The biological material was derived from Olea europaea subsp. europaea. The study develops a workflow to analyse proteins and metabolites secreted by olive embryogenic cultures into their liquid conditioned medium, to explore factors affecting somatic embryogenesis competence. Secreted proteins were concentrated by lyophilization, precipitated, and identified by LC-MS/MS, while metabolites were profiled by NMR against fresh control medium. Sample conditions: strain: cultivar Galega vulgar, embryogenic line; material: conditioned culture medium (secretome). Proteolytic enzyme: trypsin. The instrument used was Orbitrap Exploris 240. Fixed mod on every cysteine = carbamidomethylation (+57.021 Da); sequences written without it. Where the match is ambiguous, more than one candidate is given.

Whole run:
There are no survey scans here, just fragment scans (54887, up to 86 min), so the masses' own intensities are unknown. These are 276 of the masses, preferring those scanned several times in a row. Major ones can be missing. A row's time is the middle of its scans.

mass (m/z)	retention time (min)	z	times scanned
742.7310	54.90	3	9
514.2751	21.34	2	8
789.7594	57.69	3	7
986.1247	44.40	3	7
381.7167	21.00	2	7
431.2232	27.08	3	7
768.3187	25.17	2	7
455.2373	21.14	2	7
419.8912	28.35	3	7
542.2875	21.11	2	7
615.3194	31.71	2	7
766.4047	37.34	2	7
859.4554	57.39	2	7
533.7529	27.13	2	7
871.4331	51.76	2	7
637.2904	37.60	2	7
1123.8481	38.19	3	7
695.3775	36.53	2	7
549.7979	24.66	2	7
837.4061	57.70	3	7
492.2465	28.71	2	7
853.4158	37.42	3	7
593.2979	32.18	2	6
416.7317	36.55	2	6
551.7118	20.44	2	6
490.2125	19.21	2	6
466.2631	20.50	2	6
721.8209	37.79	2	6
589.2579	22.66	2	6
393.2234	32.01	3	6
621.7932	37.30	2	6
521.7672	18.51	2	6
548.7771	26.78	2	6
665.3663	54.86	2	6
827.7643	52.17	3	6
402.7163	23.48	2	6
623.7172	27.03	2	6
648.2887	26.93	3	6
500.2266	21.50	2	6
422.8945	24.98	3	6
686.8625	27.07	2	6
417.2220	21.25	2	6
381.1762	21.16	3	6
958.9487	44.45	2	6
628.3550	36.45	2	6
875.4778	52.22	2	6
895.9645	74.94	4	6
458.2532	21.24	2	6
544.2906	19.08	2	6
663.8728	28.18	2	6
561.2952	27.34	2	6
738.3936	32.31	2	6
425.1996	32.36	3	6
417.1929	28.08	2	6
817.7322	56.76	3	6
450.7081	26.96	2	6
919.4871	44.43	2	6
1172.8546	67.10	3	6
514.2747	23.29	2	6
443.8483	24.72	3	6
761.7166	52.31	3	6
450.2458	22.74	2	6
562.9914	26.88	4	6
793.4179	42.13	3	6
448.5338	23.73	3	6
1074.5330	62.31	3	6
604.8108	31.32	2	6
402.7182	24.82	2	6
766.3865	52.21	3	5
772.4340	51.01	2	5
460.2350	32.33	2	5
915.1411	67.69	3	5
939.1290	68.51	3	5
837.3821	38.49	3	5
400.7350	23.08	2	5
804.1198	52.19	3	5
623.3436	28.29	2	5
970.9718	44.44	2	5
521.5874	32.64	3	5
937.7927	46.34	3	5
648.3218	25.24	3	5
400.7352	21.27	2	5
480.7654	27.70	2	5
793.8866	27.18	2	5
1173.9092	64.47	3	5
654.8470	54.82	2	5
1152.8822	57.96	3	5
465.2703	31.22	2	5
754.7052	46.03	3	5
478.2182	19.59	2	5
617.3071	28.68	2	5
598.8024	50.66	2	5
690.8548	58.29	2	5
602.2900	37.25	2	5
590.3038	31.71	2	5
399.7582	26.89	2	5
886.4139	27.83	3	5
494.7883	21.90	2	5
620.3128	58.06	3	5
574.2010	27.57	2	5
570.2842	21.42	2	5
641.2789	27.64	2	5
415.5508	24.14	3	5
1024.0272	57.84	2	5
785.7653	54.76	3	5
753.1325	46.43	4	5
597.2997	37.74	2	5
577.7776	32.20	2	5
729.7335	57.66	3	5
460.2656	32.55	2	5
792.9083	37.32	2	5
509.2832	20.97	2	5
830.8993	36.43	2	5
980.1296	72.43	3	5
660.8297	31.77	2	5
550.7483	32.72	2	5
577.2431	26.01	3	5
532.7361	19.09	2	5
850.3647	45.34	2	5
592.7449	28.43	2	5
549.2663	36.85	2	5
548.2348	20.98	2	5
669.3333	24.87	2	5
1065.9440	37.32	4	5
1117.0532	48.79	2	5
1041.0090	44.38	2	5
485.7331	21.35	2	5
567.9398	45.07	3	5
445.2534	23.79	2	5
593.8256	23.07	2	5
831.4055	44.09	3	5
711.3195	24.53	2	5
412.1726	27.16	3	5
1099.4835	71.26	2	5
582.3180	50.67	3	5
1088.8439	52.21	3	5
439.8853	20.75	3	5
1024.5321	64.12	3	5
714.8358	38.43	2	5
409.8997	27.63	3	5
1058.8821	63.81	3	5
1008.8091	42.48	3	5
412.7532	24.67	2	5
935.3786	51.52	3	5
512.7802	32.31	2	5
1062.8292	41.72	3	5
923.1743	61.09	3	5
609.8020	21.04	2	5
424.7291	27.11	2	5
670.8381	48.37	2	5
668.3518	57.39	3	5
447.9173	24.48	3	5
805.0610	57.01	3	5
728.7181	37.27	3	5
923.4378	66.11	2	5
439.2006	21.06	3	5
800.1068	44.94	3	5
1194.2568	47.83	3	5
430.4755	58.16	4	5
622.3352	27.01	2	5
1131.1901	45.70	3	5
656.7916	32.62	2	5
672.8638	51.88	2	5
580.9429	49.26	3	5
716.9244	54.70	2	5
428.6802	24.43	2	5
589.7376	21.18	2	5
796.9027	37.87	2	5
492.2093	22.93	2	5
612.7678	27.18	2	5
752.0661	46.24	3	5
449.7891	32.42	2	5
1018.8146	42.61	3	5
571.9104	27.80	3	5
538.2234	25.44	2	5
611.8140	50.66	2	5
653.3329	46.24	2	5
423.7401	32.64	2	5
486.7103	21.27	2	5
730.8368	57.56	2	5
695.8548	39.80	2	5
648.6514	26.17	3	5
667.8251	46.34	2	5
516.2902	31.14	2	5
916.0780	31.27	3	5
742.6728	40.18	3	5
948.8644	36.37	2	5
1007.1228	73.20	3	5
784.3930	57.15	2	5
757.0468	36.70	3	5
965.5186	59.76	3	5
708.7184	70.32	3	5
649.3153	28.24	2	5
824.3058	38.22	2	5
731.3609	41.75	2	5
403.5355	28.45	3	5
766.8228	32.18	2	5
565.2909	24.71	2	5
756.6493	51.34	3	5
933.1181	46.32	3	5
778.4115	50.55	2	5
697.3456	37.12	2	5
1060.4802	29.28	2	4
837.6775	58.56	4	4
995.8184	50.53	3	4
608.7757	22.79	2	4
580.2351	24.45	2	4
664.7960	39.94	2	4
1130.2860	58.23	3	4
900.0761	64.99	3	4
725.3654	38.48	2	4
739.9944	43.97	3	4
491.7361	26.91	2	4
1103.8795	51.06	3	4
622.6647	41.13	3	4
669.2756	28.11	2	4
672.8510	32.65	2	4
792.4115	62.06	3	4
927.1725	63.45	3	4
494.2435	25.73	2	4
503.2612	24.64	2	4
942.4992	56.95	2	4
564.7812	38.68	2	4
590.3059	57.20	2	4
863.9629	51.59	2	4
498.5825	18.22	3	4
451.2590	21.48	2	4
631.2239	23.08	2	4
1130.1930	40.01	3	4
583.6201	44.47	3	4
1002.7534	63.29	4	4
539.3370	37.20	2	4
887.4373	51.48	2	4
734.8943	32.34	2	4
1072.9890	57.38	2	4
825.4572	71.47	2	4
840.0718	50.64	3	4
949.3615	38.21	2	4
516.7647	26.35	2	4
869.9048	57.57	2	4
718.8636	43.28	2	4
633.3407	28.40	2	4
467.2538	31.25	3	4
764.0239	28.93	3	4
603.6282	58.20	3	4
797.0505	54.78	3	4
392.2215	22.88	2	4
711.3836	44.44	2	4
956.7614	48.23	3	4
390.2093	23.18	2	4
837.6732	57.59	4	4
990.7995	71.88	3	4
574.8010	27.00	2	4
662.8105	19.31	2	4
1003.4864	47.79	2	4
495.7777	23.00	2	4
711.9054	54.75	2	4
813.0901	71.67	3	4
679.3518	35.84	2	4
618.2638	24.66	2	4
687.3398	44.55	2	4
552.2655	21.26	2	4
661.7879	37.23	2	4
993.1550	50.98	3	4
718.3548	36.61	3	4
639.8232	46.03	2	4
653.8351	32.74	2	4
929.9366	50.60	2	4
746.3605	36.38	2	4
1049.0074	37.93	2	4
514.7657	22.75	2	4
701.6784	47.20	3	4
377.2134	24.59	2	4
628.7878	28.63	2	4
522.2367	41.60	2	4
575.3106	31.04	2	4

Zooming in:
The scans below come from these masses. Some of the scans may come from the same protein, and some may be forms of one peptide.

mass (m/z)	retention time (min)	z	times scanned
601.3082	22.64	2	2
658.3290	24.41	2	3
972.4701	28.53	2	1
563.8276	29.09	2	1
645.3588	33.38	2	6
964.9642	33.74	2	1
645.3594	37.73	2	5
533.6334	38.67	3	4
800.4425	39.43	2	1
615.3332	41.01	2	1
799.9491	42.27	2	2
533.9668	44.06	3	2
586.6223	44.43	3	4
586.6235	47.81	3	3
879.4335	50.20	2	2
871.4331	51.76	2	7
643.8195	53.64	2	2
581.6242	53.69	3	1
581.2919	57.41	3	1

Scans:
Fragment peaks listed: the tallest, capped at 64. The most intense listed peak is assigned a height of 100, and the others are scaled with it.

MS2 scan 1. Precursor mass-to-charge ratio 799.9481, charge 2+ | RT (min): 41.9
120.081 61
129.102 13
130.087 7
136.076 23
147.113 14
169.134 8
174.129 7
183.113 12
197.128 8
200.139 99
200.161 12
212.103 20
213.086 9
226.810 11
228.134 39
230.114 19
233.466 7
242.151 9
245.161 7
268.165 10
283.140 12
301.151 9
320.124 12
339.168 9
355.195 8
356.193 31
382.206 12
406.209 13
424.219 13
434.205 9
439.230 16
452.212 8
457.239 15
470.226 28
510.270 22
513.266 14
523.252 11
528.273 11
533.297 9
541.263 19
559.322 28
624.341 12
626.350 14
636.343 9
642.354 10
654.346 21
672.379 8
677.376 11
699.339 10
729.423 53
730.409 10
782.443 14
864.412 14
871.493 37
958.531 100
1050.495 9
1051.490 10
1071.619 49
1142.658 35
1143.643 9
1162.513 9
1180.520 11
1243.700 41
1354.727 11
Marked peaks: y1 (147.11); y5 (559.32); y7 (729.42); y9 (871.49); y10 (958.53); y11 (1071.62); y12 (1142.66); y13 (1243.70); b2 (228.13); b3 (356.19); b4 (457.24); b5 (528.27); y1-H2O (129.10); y1-NH3 (130.09); y14-NH3 (1354.73); y14-H2O++ (677.38); b3-NH3 (339.17); b4-H2O (439.23); b5-H2O (510.27); b6-NH3 (624.34); a2 (200.14); internal QT-H2O (212.10); internal QT (230.11); internal IQ (242.15); internal QTA-H2O (283.14); internal QTA (301.15)
Suggested sequence: NIQTAISAAGLGNQIK
Certainty: 99%
Alternatives: none in contention

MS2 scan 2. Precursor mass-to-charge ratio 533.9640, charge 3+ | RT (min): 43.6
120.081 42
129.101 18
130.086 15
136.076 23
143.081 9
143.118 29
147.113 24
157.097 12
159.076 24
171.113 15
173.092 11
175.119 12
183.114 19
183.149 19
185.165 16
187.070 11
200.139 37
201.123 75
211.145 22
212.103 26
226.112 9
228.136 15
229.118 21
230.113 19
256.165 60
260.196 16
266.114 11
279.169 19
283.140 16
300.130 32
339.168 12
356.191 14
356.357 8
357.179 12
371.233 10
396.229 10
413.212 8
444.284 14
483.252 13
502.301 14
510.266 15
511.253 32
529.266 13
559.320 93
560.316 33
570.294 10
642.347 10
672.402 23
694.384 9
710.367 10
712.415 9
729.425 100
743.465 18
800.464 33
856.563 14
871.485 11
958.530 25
Against scan 1, this peptide measures about 0.99 Da heavier. Shared peaks include scan 1's y1, y5, y7 and y10. Shifted by that mass: scan 1's b2 to 229.12, b3 to 357.18, b5 to 529.27.
Marked peaks: y1 (147.11); y2 (260.20); y4 (502.30); y5 (559.32); y6 (672.40); y7 (729.43); y8 (800.46); y10 (958.53); b2 (229.12); b3 (357.18); b5 (529.27); b6 (642.35); y1-H2O (129.10); y1-NH3 (130.09); y3-NH3 (371.23); b3-H2O (339.17); b5-H2O (511.25); a2 (201.12); internal AA (143.08); internal GL-CO (143.12); internal SA (159.08); internal GL (171.11); internal TA (173.09); internal QT-H2O (212.10); internal GLG (228.14); internal QT (230.11); internal GNQ (300.13); internal NQI (356.19); internal LGNQ (413.21)
Suggested sequence: N(+0.98)IQTAISAAGLGNQIK
Certainty: 90%
Alternatives: NIQ(+0.98)TAISAAGLGNQIK (confidence 5%)
Localization is not certain.

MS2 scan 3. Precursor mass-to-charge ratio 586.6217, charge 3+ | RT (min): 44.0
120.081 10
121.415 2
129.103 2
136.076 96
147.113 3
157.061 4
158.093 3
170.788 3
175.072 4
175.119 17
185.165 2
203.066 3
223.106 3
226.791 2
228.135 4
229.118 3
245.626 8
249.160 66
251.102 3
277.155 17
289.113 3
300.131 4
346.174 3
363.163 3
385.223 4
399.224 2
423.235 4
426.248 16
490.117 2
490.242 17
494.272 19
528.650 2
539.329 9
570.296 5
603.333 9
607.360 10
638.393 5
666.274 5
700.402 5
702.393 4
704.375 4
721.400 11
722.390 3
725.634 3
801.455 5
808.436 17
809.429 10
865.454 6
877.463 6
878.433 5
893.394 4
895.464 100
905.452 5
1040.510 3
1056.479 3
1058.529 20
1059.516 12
Marked peaks: y1 (175.12); y4 (490.24); y4++ (245.63); y5 (603.33); y6 (702.39); y7 (865.45); b2 (203.07); b6 (666.27); b8 (893.39); b9 (1056.48); y1-NH3 (158.09); y4-CH4SO (426.25); y5-CH4SO (539.33); a2 (175.07); F immonium (120.08); Y immonium (136.08)
Suggested sequence: SDTSQFVQYVLPAM(+15.99)R
Certainty: 98%
Alternatives: none in contention
Probably co-isolated: LYSSNLATFR, 2+, precursor 586.31. Ions: b2 (277.16); y3 (423.24); y4 (494.27); y5 (607.36); y6 (721.40); y7 (808.44); y8 (895.46); y9 (1058.53)

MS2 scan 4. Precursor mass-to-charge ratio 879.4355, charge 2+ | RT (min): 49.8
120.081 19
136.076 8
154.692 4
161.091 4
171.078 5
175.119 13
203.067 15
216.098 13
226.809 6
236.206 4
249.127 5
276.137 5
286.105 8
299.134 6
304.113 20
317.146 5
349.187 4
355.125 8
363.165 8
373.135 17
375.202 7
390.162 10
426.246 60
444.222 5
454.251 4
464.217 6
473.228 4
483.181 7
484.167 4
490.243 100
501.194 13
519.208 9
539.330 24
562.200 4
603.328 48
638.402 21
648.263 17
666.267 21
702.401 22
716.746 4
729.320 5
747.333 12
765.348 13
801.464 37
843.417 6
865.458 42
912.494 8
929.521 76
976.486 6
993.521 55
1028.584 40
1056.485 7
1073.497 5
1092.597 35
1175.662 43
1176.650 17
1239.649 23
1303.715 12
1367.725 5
The same neutral mass as scan 3, at another charge, but 6 min later. Shared peaks include scan 3's b2, b6, y1, y4, y5, y6 and y7.
Marked peaks: y1 (175.12); y4 (490.24); y5 (603.33); y6 (702.40); y7 (865.46); y8 (993.52); y9 (1092.60); y10 (1239.65); y11 (1367.73); b2 (203.07); b3 (304.11); b5 (519.21); b6 (666.27); b7 (765.35); y4-CH4SO (426.25); y5-CH4SO (539.33); y6-CH4SO (638.40); y7-CH4SO (801.46); y8-CH4SO (929.52); y8-NH3 (976.49); y9-CH4SO (1028.58); y10-CH4SO (1175.66); y11-CH4SO (1303.72); b3-H2O (286.11); b4-H2O (373.14); b5-H2O (501.19); b6-H2O (648.26); b7-H2O (747.33); internal SQ (216.10); internal QF (276.14); internal TSQ-H2O (299.13); internal TSQ (317.15); internal SQF (363.17); internal QFV (375.20); internal TSQF (464.22); F immonium (120.08); Y immonium (136.08)
Suggested sequence: SDTSQFVQYVLPAM(+15.99)R
Certainty: 99%
Alternatives: none in contention

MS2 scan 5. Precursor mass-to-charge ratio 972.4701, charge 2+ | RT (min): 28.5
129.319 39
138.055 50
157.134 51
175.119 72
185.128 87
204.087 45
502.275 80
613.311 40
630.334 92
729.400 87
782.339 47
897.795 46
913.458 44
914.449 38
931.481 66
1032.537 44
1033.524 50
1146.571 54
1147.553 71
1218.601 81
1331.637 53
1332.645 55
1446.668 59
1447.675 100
Marked peaks: y1 (175.12); y4 (502.28); y5 (630.33); y6 (729.40); y7 (931.48); y8 (1032.54); y9 (1146.57); y11 (1331.64); y12 (1446.67); b2 (185.13); y5-NH3 (613.31); y7-NH3 (914.45); a2 (157.13); y11 M+1 (1332.65); y12 M+1 (1447.68)
Suggested sequence: LAANQDNANTW(+15.99)VQNNVR
Certainty: 90%
Alternatives: none in contention

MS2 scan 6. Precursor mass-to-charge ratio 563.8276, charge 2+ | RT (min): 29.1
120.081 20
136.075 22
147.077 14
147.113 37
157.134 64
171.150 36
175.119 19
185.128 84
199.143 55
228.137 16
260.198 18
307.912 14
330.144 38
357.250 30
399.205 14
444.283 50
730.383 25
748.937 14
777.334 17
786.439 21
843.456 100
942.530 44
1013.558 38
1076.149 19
Marked peaks: y1 (147.11); y2 (260.20); y3 (357.25); y4 (444.28); y7 (786.44); y8 (843.46); y9 (942.53); y10 (1013.56); b2 (185.13); a2 (157.13); internal AVG (228.14)
Suggested sequence: IAVGNEVSPLK
Certainty: 99%
Alternatives: none in contention

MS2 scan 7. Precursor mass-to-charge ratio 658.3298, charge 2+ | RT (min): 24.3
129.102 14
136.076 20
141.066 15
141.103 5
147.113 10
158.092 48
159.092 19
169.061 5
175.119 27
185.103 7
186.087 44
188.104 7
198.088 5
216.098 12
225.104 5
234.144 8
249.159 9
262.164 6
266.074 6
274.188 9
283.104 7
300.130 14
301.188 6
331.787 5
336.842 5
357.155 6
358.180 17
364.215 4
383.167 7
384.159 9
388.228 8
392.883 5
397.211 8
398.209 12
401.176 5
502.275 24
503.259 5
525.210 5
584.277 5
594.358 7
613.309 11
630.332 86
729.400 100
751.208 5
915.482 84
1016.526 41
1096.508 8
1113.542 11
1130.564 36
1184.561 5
Compared with scan 5, the neutral mass is about 628.28 Da lighter. The peaks in common include that scan's y1, y4, y5 and y6.
Marked peaks: y1 (175.12); y2 (274.19); y3 (388.23); y4 (502.28); y5 (630.33); y6 (729.40); y7 (915.48); y8 (1016.53); y9 (1130.56); b2 (186.09); b3 (300.13); b4 (401.18); y5-NH3 (613.31); y9-NH3 (1113.54); b2-NH3 (169.06); b3-NH3 (283.10); b4-H2O (383.17); a2 (158.09); internal NT-CO (188.10); internal NT-H2O (198.09); internal NT (216.10); W immonium (159.09)
Suggested sequence: NANTWVQNNVR
Certainty: 99%
Alternatives: none in contention

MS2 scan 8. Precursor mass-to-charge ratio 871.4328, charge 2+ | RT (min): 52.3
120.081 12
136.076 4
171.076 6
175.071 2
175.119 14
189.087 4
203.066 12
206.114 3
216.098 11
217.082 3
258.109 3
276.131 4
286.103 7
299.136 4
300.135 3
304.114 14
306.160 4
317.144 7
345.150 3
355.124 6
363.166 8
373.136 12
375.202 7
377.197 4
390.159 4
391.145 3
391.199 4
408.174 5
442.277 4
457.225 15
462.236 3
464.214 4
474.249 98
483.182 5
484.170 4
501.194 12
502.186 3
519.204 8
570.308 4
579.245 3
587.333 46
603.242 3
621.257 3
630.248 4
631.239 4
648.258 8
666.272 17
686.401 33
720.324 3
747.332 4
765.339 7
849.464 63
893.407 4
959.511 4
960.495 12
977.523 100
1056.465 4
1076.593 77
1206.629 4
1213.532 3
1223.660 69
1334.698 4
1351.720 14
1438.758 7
Relative to scan 3, this peptide measures about 15.99 Da lighter. Shared peaks include that scan's b2, b6, b8, b9 and y1. Moved by the same mass: scan 3's y4 to 474.25, y5 to 587.33, y6 to 686.40, y7 to 849.46.
Marked peaks: y1 (175.12); y2 (306.16); y3 (377.20); y4 (474.25); y5 (587.33); y6 (686.40); y7 (849.46); y8 (977.52); y9 (1076.59); y10 (1223.66); y11 (1351.72); y12 (1438.76); b2 (203.07); b3 (304.11); b4 (391.15); b5 (519.20); b6 (666.27); b7 (765.34); b8 (893.41); b9 (1056.47); y4-NH3 (457.23); y5-NH3 (570.31); y8-NH3 (960.50); y10-NH3 (1206.63); y11-NH3 (1334.70); b3-H2O (286.10); b4-H2O (373.14); b5-H2O (501.19); b6-H2O (648.26); b7-H2O (747.33); a2 (175.07); internal TS-H2O (171.08); internal TS (189.09); internal SQ (216.10); internal DT (217.08); internal TSQ-H2O (299.14); internal PAM (300.14); internal TSQ (317.14); internal SQF (363.17); internal QFV (375.20); internal VQY (391.20); internal SQFV (462.24); internal TSQF (464.21); F immonium (120.08); Y immonium (136.08)
Suggested sequence: SDTSQFVQYVLPAMR
Certainty: 99%
Alternatives: none in contention

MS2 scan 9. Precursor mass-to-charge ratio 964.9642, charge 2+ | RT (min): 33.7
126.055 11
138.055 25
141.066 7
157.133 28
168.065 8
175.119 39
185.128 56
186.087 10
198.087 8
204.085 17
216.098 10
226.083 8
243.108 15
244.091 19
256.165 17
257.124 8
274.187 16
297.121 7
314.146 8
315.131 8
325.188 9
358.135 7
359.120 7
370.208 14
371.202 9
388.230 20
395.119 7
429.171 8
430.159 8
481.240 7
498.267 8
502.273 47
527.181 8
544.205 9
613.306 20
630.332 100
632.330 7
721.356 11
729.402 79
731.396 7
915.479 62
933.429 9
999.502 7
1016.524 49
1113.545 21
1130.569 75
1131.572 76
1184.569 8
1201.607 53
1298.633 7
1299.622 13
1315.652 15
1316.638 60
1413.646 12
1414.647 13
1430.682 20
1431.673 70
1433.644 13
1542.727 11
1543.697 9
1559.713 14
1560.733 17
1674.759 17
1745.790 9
Relative to scan 5, this peptide measures about 15.01 Da lighter. Recurring here: that scan's b2, y1, y4, y5 and y6. Shifted by that mass: scan 5's y11 to 1316.64, y12 to 1431.67.
Marked peaks: y1 (175.12); y2 (274.19); y3 (388.23); y4 (502.27); y5 (630.33); y6 (729.40); y7 (915.48); y8 (1016.52); y9 (1130.57); y10 (1201.61); y11 (1316.64); y12 (1431.67); y13 (1559.71); b2 (185.13); b3 (256.17); b4 (370.21); b5 (498.27); y3-NH3 (371.20); y8-NH3 (999.50); y9-NH3 (1113.55); y11-H2O (1298.63); y12-H2O (1413.65); y12-NH3 (1414.65); b5-NH3 (481.24); a2 (157.13); internal AN (186.09); internal NT-H2O (198.09); internal NT (216.10); internal NQ (243.11); internal QD (244.09); internal AAN (257.12); internal ANQ (314.15); internal NQD (358.14); internal QDN(+0.98) (359.12); internal ANQD (429.17); internal QDN(+0.98)A (430.16); y9 M+1 (1131.57)
Suggested sequence: LAANQDN(+0.98)ANTWVQNNVR
Certainty: 95%
Alternatives: none in contention

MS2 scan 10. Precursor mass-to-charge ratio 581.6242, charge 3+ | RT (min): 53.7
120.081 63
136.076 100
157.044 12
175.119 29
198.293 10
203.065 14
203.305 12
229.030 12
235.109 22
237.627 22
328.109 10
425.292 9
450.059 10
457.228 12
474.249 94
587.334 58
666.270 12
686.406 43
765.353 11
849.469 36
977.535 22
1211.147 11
Marked peaks: y1 (175.12); y4 (474.25); y4++ (237.63); y5 (587.33); y6 (686.41); y7 (849.47); y8 (977.54); b2 (203.07); b6 (666.27); b7 (765.35); y4-NH3 (457.23); F immonium (120.08); Y immonium (136.08)
Suggested sequence: SDTSQFVQYVLPAMR selected as M+1
Certainty: 99%
Alternatives: none in contention

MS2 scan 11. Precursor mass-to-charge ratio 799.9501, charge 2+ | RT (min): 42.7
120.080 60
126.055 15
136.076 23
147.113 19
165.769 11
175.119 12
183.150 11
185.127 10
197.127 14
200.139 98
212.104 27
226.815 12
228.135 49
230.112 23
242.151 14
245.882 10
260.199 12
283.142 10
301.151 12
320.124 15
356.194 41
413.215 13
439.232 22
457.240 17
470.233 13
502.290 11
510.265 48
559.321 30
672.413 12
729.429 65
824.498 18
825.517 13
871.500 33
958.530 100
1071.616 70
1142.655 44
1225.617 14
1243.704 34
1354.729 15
The same precursor as scan 1. The peaks in common include that scan's y1, y5, y7, y9, y10, y11, y12 and y13.
Marked peaks: y1 (147.11); y2 (260.20); y4 (502.29); y5 (559.32); y6 (672.41); y7 (729.43); y9 (871.50); y10 (958.53); y11 (1071.62); y12 (1142.66); y13 (1243.70); b2 (228.14); b3 (356.19); b4 (457.24); y14-NH3 (1354.73); b4-H2O (439.23); b5-H2O (510.27); a2 (200.14); internal AI (185.13); internal QT-H2O (212.10); internal QT (230.11); internal IQ (242.15); internal QTA-H2O (283.14); internal QTA (301.15); internal LGNQ (413.22)
Suggested sequence: NIQTAISAAGLGNQIK
Certainty: 99%
Alternatives: none in contention

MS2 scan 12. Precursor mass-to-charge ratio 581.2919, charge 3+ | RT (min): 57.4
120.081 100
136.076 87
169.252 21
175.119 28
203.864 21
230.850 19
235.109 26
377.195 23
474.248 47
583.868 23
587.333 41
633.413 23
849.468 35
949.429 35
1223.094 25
Same neutral mass as scan 8, in a different charge state, but 5 min later. Recurring here: scan 8's y1, y3, y4, y5 and y7.
Marked peaks: y1 (175.12); y3 (377.20); y4 (474.25); y5 (587.33); y7 (849.47); F immonium (120.08); Y immonium (136.08)
Suggested sequence: SDTSQFVQYVLPAMR
Certainty: 90%
Alternatives: none in contention

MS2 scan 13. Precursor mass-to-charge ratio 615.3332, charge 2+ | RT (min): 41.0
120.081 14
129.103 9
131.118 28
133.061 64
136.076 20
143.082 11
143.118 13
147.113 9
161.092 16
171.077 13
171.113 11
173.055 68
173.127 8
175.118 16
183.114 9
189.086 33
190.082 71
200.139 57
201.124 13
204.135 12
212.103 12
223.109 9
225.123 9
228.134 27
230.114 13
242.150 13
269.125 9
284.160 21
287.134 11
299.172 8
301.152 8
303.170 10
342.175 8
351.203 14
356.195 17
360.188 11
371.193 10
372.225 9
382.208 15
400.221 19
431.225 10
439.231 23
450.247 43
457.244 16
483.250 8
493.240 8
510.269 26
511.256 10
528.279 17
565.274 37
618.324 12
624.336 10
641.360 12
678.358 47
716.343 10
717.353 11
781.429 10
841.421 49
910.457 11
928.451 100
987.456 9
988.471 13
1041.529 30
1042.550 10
Compared with scan 1, the neutral mass is about 369.23 Da lighter. Shared peaks include that scan's b2, b3, b4 and b5. Moved by the same mass: that scan's y7 to 360.19 (y4 here).
Marked peaks: y1 (133.06); y2 (190.08); y3 (303.17); y4 (360.19); y5 (431.23); b2 (228.13); b3 (356.20); b4 (457.24); b5 (528.28); b6 (641.36); y2-NH3 (173.06); y4-H2O (342.18); b4-H2O (439.23); b5-H2O (510.27); b5-NH3 (511.26); b6-NH3 (624.34); b8-H2O (781.43); b10-NH3 (910.46); a2 (200.14); internal SAA-H2O (212.10); internal SAA (230.11); internal AGL (242.15); internal SAAG (287.13); internal AGLG (299.17); internal QTA (301.15)
Suggested sequence: NIQTAISAAGLGN
Certainty: 99%
Alternatives: none in contention

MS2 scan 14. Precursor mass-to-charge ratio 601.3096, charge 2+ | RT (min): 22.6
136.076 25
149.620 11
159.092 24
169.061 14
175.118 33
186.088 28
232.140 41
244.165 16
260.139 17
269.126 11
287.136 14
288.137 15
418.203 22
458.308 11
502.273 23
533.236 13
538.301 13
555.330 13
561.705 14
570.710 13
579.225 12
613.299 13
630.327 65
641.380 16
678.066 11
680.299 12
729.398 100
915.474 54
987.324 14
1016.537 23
Compared with scan 7, this peptide measures about 114.04 Da lighter. Recurring here: that scan's y1, y4, y5, y6, y7 and y8. Moved by the same mass: scan 7's b3 to 186.09 (b2 here), b4 to 287.14 (b3 here).
Marked peaks: y1 (175.12); y4 (502.27); y5 (630.33); y6 (729.40); y7 (915.47); y8 (1016.54); b2 (186.09); b3 (287.14); y5-NH3 (613.30); b2-NH3 (169.06); b3-H2O (269.13); W immonium (159.09)
Suggested sequence: ANTWVQNNVR
Certainty: 99%
Alternatives: none in contention

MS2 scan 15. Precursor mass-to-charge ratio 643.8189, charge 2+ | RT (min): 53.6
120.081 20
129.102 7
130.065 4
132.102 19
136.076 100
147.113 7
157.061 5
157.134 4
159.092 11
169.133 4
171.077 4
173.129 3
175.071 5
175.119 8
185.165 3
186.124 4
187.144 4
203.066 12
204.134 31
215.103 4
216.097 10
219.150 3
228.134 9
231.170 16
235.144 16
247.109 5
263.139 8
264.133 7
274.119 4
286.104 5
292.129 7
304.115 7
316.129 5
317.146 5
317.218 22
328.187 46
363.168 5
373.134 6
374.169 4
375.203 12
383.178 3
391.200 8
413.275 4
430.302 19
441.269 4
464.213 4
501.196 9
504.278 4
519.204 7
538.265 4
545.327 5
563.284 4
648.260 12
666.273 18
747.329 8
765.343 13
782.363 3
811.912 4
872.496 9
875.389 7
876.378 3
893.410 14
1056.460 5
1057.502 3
Against scan 8, this peptide measures about 455.23 Da lighter. The peaks in common include scan 8's b2, b3, b5, b6, b7, b8 and b9. Shifted by that mass: scan 8's y5 to 132.10 (y1 here), y6 to 231.17 (y2 here).
Marked peaks: y1 (132.10); y2 (231.17); b2 (203.07); b3 (304.12); b5 (519.20); b6 (666.27); b7 (765.34); b8 (893.41); b9 (1056.46); y4-H2O (504.28); b3-H2O (286.10); b4-H2O (373.13); b5-H2O (501.20); b6-H2O (648.26); b7-H2O (747.33); b8-H2O (875.39); b8-NH3 (876.38); a2 (175.07); internal SQ (216.10); internal VQ (228.13); internal YV-CO (235.14); internal YV (263.14); internal QY-CO (264.13); internal QY (292.13); internal TSQ (317.15); internal SQF (363.17); internal QFV (375.20); internal VQY (391.20); internal TSQF (464.21); internal FVQY (538.27); F immonium (120.08); Y immonium (136.08)
Suggested sequence: SDTSQFVQYVL
Certainty: 99%
Alternatives: none in contention

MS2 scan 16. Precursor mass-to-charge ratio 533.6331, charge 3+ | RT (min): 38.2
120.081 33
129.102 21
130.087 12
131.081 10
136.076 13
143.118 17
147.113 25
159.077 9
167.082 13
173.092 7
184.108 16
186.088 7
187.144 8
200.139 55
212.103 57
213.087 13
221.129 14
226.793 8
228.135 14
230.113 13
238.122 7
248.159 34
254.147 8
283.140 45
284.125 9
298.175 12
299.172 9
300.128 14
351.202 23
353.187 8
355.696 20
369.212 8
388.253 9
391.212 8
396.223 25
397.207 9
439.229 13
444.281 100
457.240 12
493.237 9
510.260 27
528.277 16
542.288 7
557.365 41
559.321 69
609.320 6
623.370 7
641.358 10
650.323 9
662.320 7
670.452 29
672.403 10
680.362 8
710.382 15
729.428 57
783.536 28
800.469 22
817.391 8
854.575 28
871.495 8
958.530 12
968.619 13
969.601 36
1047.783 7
Same neutral mass as scan 1, at another charge, but 4 min earlier. Shared peaks include that scan's b2, b4, b5, y1, y5, y7, y9 and y10.
Marked peaks: y1 (147.11); y3 (388.25); y5 (559.32); y6 (672.40); y7 (729.43); y8 (800.47); y9 (871.50); y10 (958.53); b2 (228.14); b4 (457.24); b5 (528.28); b6 (641.36); y1-H2O (129.10); y1-NH3 (130.09); y5-NH3 (542.29); b4-H2O (439.23); b5-H2O (510.26); b7-H2O (710.38); a2 (200.14); internal SAA-H2O (212.10); internal SAA (230.11); internal AGLG (299.17); internal GNQ (300.13)
Suggested sequence: NIQTAISAAGLGNQIK
Certainty: 99%
Alternatives: none in contention

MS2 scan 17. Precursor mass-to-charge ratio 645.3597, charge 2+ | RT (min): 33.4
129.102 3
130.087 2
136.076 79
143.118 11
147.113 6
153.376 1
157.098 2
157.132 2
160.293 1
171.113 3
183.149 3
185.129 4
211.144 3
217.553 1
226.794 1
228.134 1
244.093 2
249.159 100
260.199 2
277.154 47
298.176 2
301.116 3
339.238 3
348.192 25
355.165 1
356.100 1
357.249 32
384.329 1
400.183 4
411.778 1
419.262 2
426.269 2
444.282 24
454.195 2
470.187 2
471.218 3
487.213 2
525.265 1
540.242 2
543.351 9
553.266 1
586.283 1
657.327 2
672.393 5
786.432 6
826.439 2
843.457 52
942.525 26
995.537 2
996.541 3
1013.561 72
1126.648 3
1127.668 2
Relative to scan 6, this peptide measures about 163.06 Da heavier. Shared peaks include scan 6's y1, y2, y3, y4, y7, y8, y9 and y10. Shifted by that mass: that scan's b2 to 348.19 (b3 here).
Marked peaks: y1 (147.11); y2 (260.20); y3 (357.25); y4 (444.28); y5 (543.35); y6 (672.39); y7 (786.43); y8 (843.46); y9 (942.53); y10 (1013.56); y11 (1126.65); b2 (277.15); b3 (348.19); y1-H2O (129.10); y1-NH3 (130.09); y3-H2O (339.24); y4-H2O (426.27); y10-NH3 (996.54); a2 (249.16); internal AV-CO (143.12); internal VG (157.10); internal IA-CO (157.13); internal AV (171.11); internal PL-CO (183.15); internal IA (185.13); internal PL (211.14); internal AVG (228.13); internal NE (244.09); internal SPL (298.18); internal GNE (301.12); internal VGNE (400.18); Y immonium (136.08)
Suggested sequence: YIAVGNEVSPLK
Certainty: 99%
Alternatives: none in contention

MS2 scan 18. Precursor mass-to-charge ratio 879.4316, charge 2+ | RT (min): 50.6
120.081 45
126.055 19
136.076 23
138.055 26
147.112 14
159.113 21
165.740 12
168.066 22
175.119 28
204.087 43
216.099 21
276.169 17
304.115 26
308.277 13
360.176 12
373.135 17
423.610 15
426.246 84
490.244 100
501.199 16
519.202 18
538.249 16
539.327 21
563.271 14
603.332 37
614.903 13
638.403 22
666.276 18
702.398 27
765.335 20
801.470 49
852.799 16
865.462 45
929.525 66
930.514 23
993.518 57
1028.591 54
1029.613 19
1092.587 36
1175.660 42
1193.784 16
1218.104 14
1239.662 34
Same neutral mass as scan 3, at another charge, but 7 min later. Shared peaks include scan 3's b6, y1, y4, y5, y6 and y7.
Marked peaks: y1 (175.12); y4 (490.24); y5 (603.33); y6 (702.40); y7 (865.46); y8 (993.52); y9 (1092.59); y10 (1239.66); b3 (304.12); b5 (519.20); b6 (666.28); b7 (765.34); y4-CH4SO (426.25); y5-CH4SO (539.33); y6-CH4SO (638.40); y8-CH4SO (929.53); y9-CH4SO (1028.59); y10-CH4SO (1175.66); b4-H2O (373.14); b5-H2O (501.20); internal SQ (216.10); F immonium (120.08); Y immonium (136.08)
Suggested sequence: SDTSQFVQYVLPAM(+15.99)R
Certainty: 99%
Alternatives: none in contention

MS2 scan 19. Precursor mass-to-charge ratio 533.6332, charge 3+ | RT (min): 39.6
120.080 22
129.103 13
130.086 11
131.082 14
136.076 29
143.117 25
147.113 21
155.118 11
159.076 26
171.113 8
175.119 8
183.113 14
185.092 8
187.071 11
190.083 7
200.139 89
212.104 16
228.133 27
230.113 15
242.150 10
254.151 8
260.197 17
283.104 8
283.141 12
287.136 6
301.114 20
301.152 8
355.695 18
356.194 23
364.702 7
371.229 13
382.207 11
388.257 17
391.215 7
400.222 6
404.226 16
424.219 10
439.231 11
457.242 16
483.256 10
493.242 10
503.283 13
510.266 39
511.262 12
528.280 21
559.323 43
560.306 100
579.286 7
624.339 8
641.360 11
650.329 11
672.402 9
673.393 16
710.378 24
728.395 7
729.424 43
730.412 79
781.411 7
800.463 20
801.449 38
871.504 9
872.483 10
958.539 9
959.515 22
Same precursor as scan 16. The peaks in common include scan 16's y1, y3, y5, y6, y7, y8, y9 and y10.
Marked peaks: y1 (147.11); y2 (260.20); y3 (388.26); y5 (559.32); y6 (672.40); y7 (729.42); y8 (800.46); y9 (871.50); y10 (958.54); b2 (228.13); b3 (356.19); b4 (457.24); b5 (528.28); b6 (641.36); b7 (728.40); y1-H2O (129.10); y1-NH3 (130.09); y3-NH3 (371.23); b4-H2O (439.23); b5-H2O (510.27); b6-NH3 (624.34); b7-H2O (710.38); b8-H2O (781.41); a2 (200.14); internal SA-CO (131.08); internal GL-CO (143.12); internal SA (159.08); internal GL (171.11); internal QT-H2O (212.10); internal QT (230.11); internal IQ (242.15); internal QTA-H2O (283.14); internal SAAG (287.14); internal QTA (301.15)
Suggested sequence: NIQTAISAAGLGNQIK
Certainty: 99%
Alternatives: none in contention

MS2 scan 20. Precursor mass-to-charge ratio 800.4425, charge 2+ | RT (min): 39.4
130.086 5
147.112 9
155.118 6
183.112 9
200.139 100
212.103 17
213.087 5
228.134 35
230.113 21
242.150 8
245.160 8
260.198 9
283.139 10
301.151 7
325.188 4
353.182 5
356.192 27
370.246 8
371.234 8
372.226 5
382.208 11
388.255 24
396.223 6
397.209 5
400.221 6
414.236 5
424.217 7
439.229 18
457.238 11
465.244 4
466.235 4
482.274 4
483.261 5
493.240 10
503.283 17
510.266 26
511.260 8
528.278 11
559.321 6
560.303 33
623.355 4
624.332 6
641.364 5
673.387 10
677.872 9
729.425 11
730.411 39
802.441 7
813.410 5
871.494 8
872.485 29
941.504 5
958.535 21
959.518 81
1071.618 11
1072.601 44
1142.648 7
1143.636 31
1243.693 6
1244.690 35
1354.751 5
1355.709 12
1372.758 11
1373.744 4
Against scan 11, this peptide measures about 0.98 Da heavier. The peaks in common include scan 11's b2, b3, b4, y1 and y2. Shifted by that mass: scan 11's y4 to 503.28, y5 to 560.30, y6 to 673.39, y7 to 730.41, y9 to 872.49.
Marked peaks: y1 (147.11); y2 (260.20); y3 (388.26); y4 (503.28); y5 (560.30); y6 (673.39); y7 (730.41); y9 (872.49); y10 (959.52); y11 (1072.60); y12 (1143.64); y13 (1244.69); y14 (1372.76); b2 (228.13); b3 (356.19); b4 (457.24); b5 (528.28); b6 (641.36); y1-NH3 (130.09); y3-H2O (370.25); y3-NH3 (371.23); y10-H2O (941.50); y14-H2O (1354.75); y14-NH3 (1355.71); y14-H2O++ (677.87); b4-H2O (439.23); b5-H2O (510.27); b6-H2O (623.36); b6-NH3 (624.33); a2 (200.14); internal QT-H2O (212.10); internal QT (230.11); internal IQ (242.15); internal QTA-H2O (283.14); internal QTA (301.15); internal IQTA (414.24)
Suggested sequence: NIQTAISAAGLGN(+0.98)QIK
Certainty: 99%
Alternatives: none in contention

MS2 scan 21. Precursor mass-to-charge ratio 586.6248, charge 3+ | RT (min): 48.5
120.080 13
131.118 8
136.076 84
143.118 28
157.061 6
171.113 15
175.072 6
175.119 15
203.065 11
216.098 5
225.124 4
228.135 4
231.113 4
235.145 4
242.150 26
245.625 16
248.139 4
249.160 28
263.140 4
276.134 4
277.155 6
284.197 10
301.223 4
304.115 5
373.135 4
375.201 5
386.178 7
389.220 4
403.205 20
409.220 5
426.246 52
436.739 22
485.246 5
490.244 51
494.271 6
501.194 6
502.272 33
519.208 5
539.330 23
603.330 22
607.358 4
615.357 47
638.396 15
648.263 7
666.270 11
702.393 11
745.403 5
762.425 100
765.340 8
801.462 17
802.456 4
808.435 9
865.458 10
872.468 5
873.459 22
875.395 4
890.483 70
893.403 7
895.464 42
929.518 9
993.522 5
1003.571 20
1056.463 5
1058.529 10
The same neutral mass as scan 4, in a different charge state. Recurring here: that scan's b6, b7, y1, y4, y5, y6, y7 and y8.
Marked peaks: y1 (175.12); y4 (490.24); y4++ (245.63); y5 (603.33); y6 (702.39); y7 (865.46); y8 (993.52); b2 (203.07); b3 (304.12); b5 (519.21); b6 (666.27); b7 (765.34); b8 (893.40); b9 (1056.46); y4-CH4SO (426.25); y5-CH4SO (539.33); y6-CH4SO (638.40); y7-CH4SO (801.46); y8-CH4SO (929.52); b4-H2O (373.14); b5-H2O (501.19); b6-H2O (648.26); b8-H2O (875.40); a2 (175.07); internal QFV (375.20); F immonium (120.08); Y immonium (136.08)
Suggested sequence: SDTSQFVQYVLPAM(+15.99)R
Certainty: 99%
Alternatives: none in contention
Probably co-isolated: LYSSNLATFR, 2+, precursor 586.31. Ions: b2 (277.16); y4 (494.27); y5 (607.36); y7 (808.44); y8 (895.46); y9 (1058.53)

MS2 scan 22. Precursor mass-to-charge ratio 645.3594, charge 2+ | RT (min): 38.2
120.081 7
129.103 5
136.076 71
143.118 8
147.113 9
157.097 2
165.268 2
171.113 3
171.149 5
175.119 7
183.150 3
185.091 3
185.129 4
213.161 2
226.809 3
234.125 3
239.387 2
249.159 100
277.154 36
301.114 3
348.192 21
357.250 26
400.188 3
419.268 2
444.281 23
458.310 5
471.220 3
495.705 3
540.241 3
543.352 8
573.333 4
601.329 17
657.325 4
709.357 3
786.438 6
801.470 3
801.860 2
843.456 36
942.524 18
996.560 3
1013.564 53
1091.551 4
The same precursor as scan 17, but 5 min later. The peaks in common include scan 17's y1, y3, y4, y5, y7, y8, y9 and y10.
Marked peaks: y1 (147.11); y3 (357.25); y4 (444.28); y5 (543.35); y7 (786.44); y8 (843.46); y9 (942.52); y10 (1013.56); b2 (277.15); b3 (348.19); y1-H2O (129.10); a2 (249.16); internal AV-CO (143.12); internal VG (157.10); internal AV (171.11); internal SP (185.09); internal IA (185.13); internal GNE (301.11); Y immonium (136.08)
Suggested sequence: YIAVGNEVSPLK
Certainty: 99%
Alternatives: none in contention

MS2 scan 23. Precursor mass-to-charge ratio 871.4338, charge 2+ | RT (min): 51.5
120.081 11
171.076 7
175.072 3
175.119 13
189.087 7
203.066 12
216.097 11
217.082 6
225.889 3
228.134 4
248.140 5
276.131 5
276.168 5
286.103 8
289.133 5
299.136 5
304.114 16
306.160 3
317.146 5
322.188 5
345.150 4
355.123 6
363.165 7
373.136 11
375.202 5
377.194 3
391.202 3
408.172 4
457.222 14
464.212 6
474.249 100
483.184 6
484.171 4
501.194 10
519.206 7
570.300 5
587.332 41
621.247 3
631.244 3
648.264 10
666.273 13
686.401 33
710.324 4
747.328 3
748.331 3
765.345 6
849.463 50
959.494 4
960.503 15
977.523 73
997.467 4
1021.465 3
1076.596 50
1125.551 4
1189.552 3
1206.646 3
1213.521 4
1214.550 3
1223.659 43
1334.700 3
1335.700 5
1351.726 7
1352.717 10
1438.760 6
Same neutral mass as scan 12, in a different charge state, but 6 min earlier. Recurring here: scan 12's y1, y3, y4, y5 and y7.
Marked peaks: y1 (175.12); y2 (306.16); y3 (377.19); y4 (474.25); y5 (587.33); y6 (686.40); y7 (849.46); y8 (977.52); y9 (1076.60); y10 (1223.66); y11 (1351.73); y12 (1438.76); b2 (203.07); b3 (304.11); b5 (519.21); b6 (666.27); b7 (765.35); y2-NH3 (289.13); y4-NH3 (457.22); y5-NH3 (570.30); y8-NH3 (960.50); y10-NH3 (1206.65); y11-NH3 (1334.70); b3-H2O (286.10); b4-H2O (373.14); b5-H2O (501.19); b6-H2O (648.26); b7-H2O (747.33); a2 (175.07); internal TS-H2O (171.08); internal TS (189.09); internal SQ (216.10); internal DT (217.08); internal VQ (228.13); internal TSQ-H2O (299.14); internal TSQ (317.15); internal SQF (363.17); internal QFV (375.20); internal TSQF (464.21); F immonium (120.08); y11-NH3 M+1 (1335.70)
Suggested sequence: SDTSQFVQYVLPAMR
Certainty: 99%
Alternatives: none in contention

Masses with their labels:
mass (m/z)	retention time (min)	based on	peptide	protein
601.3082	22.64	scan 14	ANTWVQNNVR	Glucan endo-1,3-beta-glucosidase, acidic-like (A0A8S0T8E1)
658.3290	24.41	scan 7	NANTWVQNNVR	Glucan endo-1,3-beta-glucosidase, acidic-like (A0A8S0T8E1)
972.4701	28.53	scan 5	LAANQDNANTW(+15.99)VQNNVR	Glucan endo-1,3-beta-glucosidase, acidic-like (A0A8S0T8E1)
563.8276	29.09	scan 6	IAVGNEVSPLK	Glucan endo-1,3-beta-glucosidase, acidic-like (A0A8S0T8E1)
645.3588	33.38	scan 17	YIAVGNEVSPLK	Glucan endo-1,3-beta-glucosidase, acidic-like (A0A8S0T8E1)
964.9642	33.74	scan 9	LAANQDN(+0.98)ANTWVQNNVR	Glucan endo-1,3-beta-glucosidase, acidic-like (A0A8S0T8E1)
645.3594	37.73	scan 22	YIAVGNEVSPLK	Glucan endo-1,3-beta-glucosidase, acidic-like (A0A8S0T8E1)
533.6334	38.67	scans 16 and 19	NIQTAISAAGLGNQIK	Glucan endo-1,3-beta-glucosidase, acidic-like (A0A8S0T8E1)
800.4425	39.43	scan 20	NIQTAISAAGLGN(+0.98)QIK	Glucan endo-1,3-beta-glucosidase, acidic-like (A0A8S0T8E1)
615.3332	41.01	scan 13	NIQTAISAAGLGN	Glucan endo-1,3-beta-glucosidase, acidic-like (A0A8S0T8E1)
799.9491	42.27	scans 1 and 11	NIQTAISAAGLGNQIK	Glucan endo-1,3-beta-glucosidase, acidic-like (A0A8S0T8E1)
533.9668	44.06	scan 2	N(+0.98)IQTAISAAGLGNQIK (site uncertain)	Glucan endo-1,3-beta-glucosidase, acidic-like (A0A8S0T8E1)
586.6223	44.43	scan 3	SDTSQFVQYVLPAM(+15.99)R	Glucan endo-1,3-beta-glucosidase, acidic-like (A0A8S0T8E1)
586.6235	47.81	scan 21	SDTSQFVQYVLPAM(+15.99)R	Glucan endo-1,3-beta-glucosidase, acidic-like (A0A8S0T8E1)
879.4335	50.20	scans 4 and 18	SDTSQFVQYVLPAM(+15.99)R	Glucan endo-1,3-beta-glucosidase, acidic-like (A0A8S0T8E1)
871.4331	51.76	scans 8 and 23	SDTSQFVQYVLPAMR	Glucan endo-1,3-beta-glucosidase, acidic-like (A0A8S0T8E1)
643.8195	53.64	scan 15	SDTSQFVQYVL	Glucan endo-1,3-beta-glucosidase, acidic-like (A0A8S0T8E1)
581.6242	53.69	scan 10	SDTSQFVQYVLPAMR selected as M+1	Glucan endo-1,3-beta-glucosidase, acidic-like (A0A8S0T8E1)
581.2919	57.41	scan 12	SDTSQFVQYVLPAMR	Glucan endo-1,3-beta-glucosidase, acidic-like (A0A8S0T8E1)

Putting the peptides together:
- Scans 1, 2, 3, 4, 5, 6, 7, 8, 9, 10, 11, 12, 13, 14, 15, 16, 17, 18, 19, 20, 21, 22 and 23: 9 peptides of Glucan endo-1,3-beta-glucosidase, acidic-like (OLEA9_A066957, A0A8S0T8E1). These scans cover residues 91-107 and 116-158 of its 343 residues.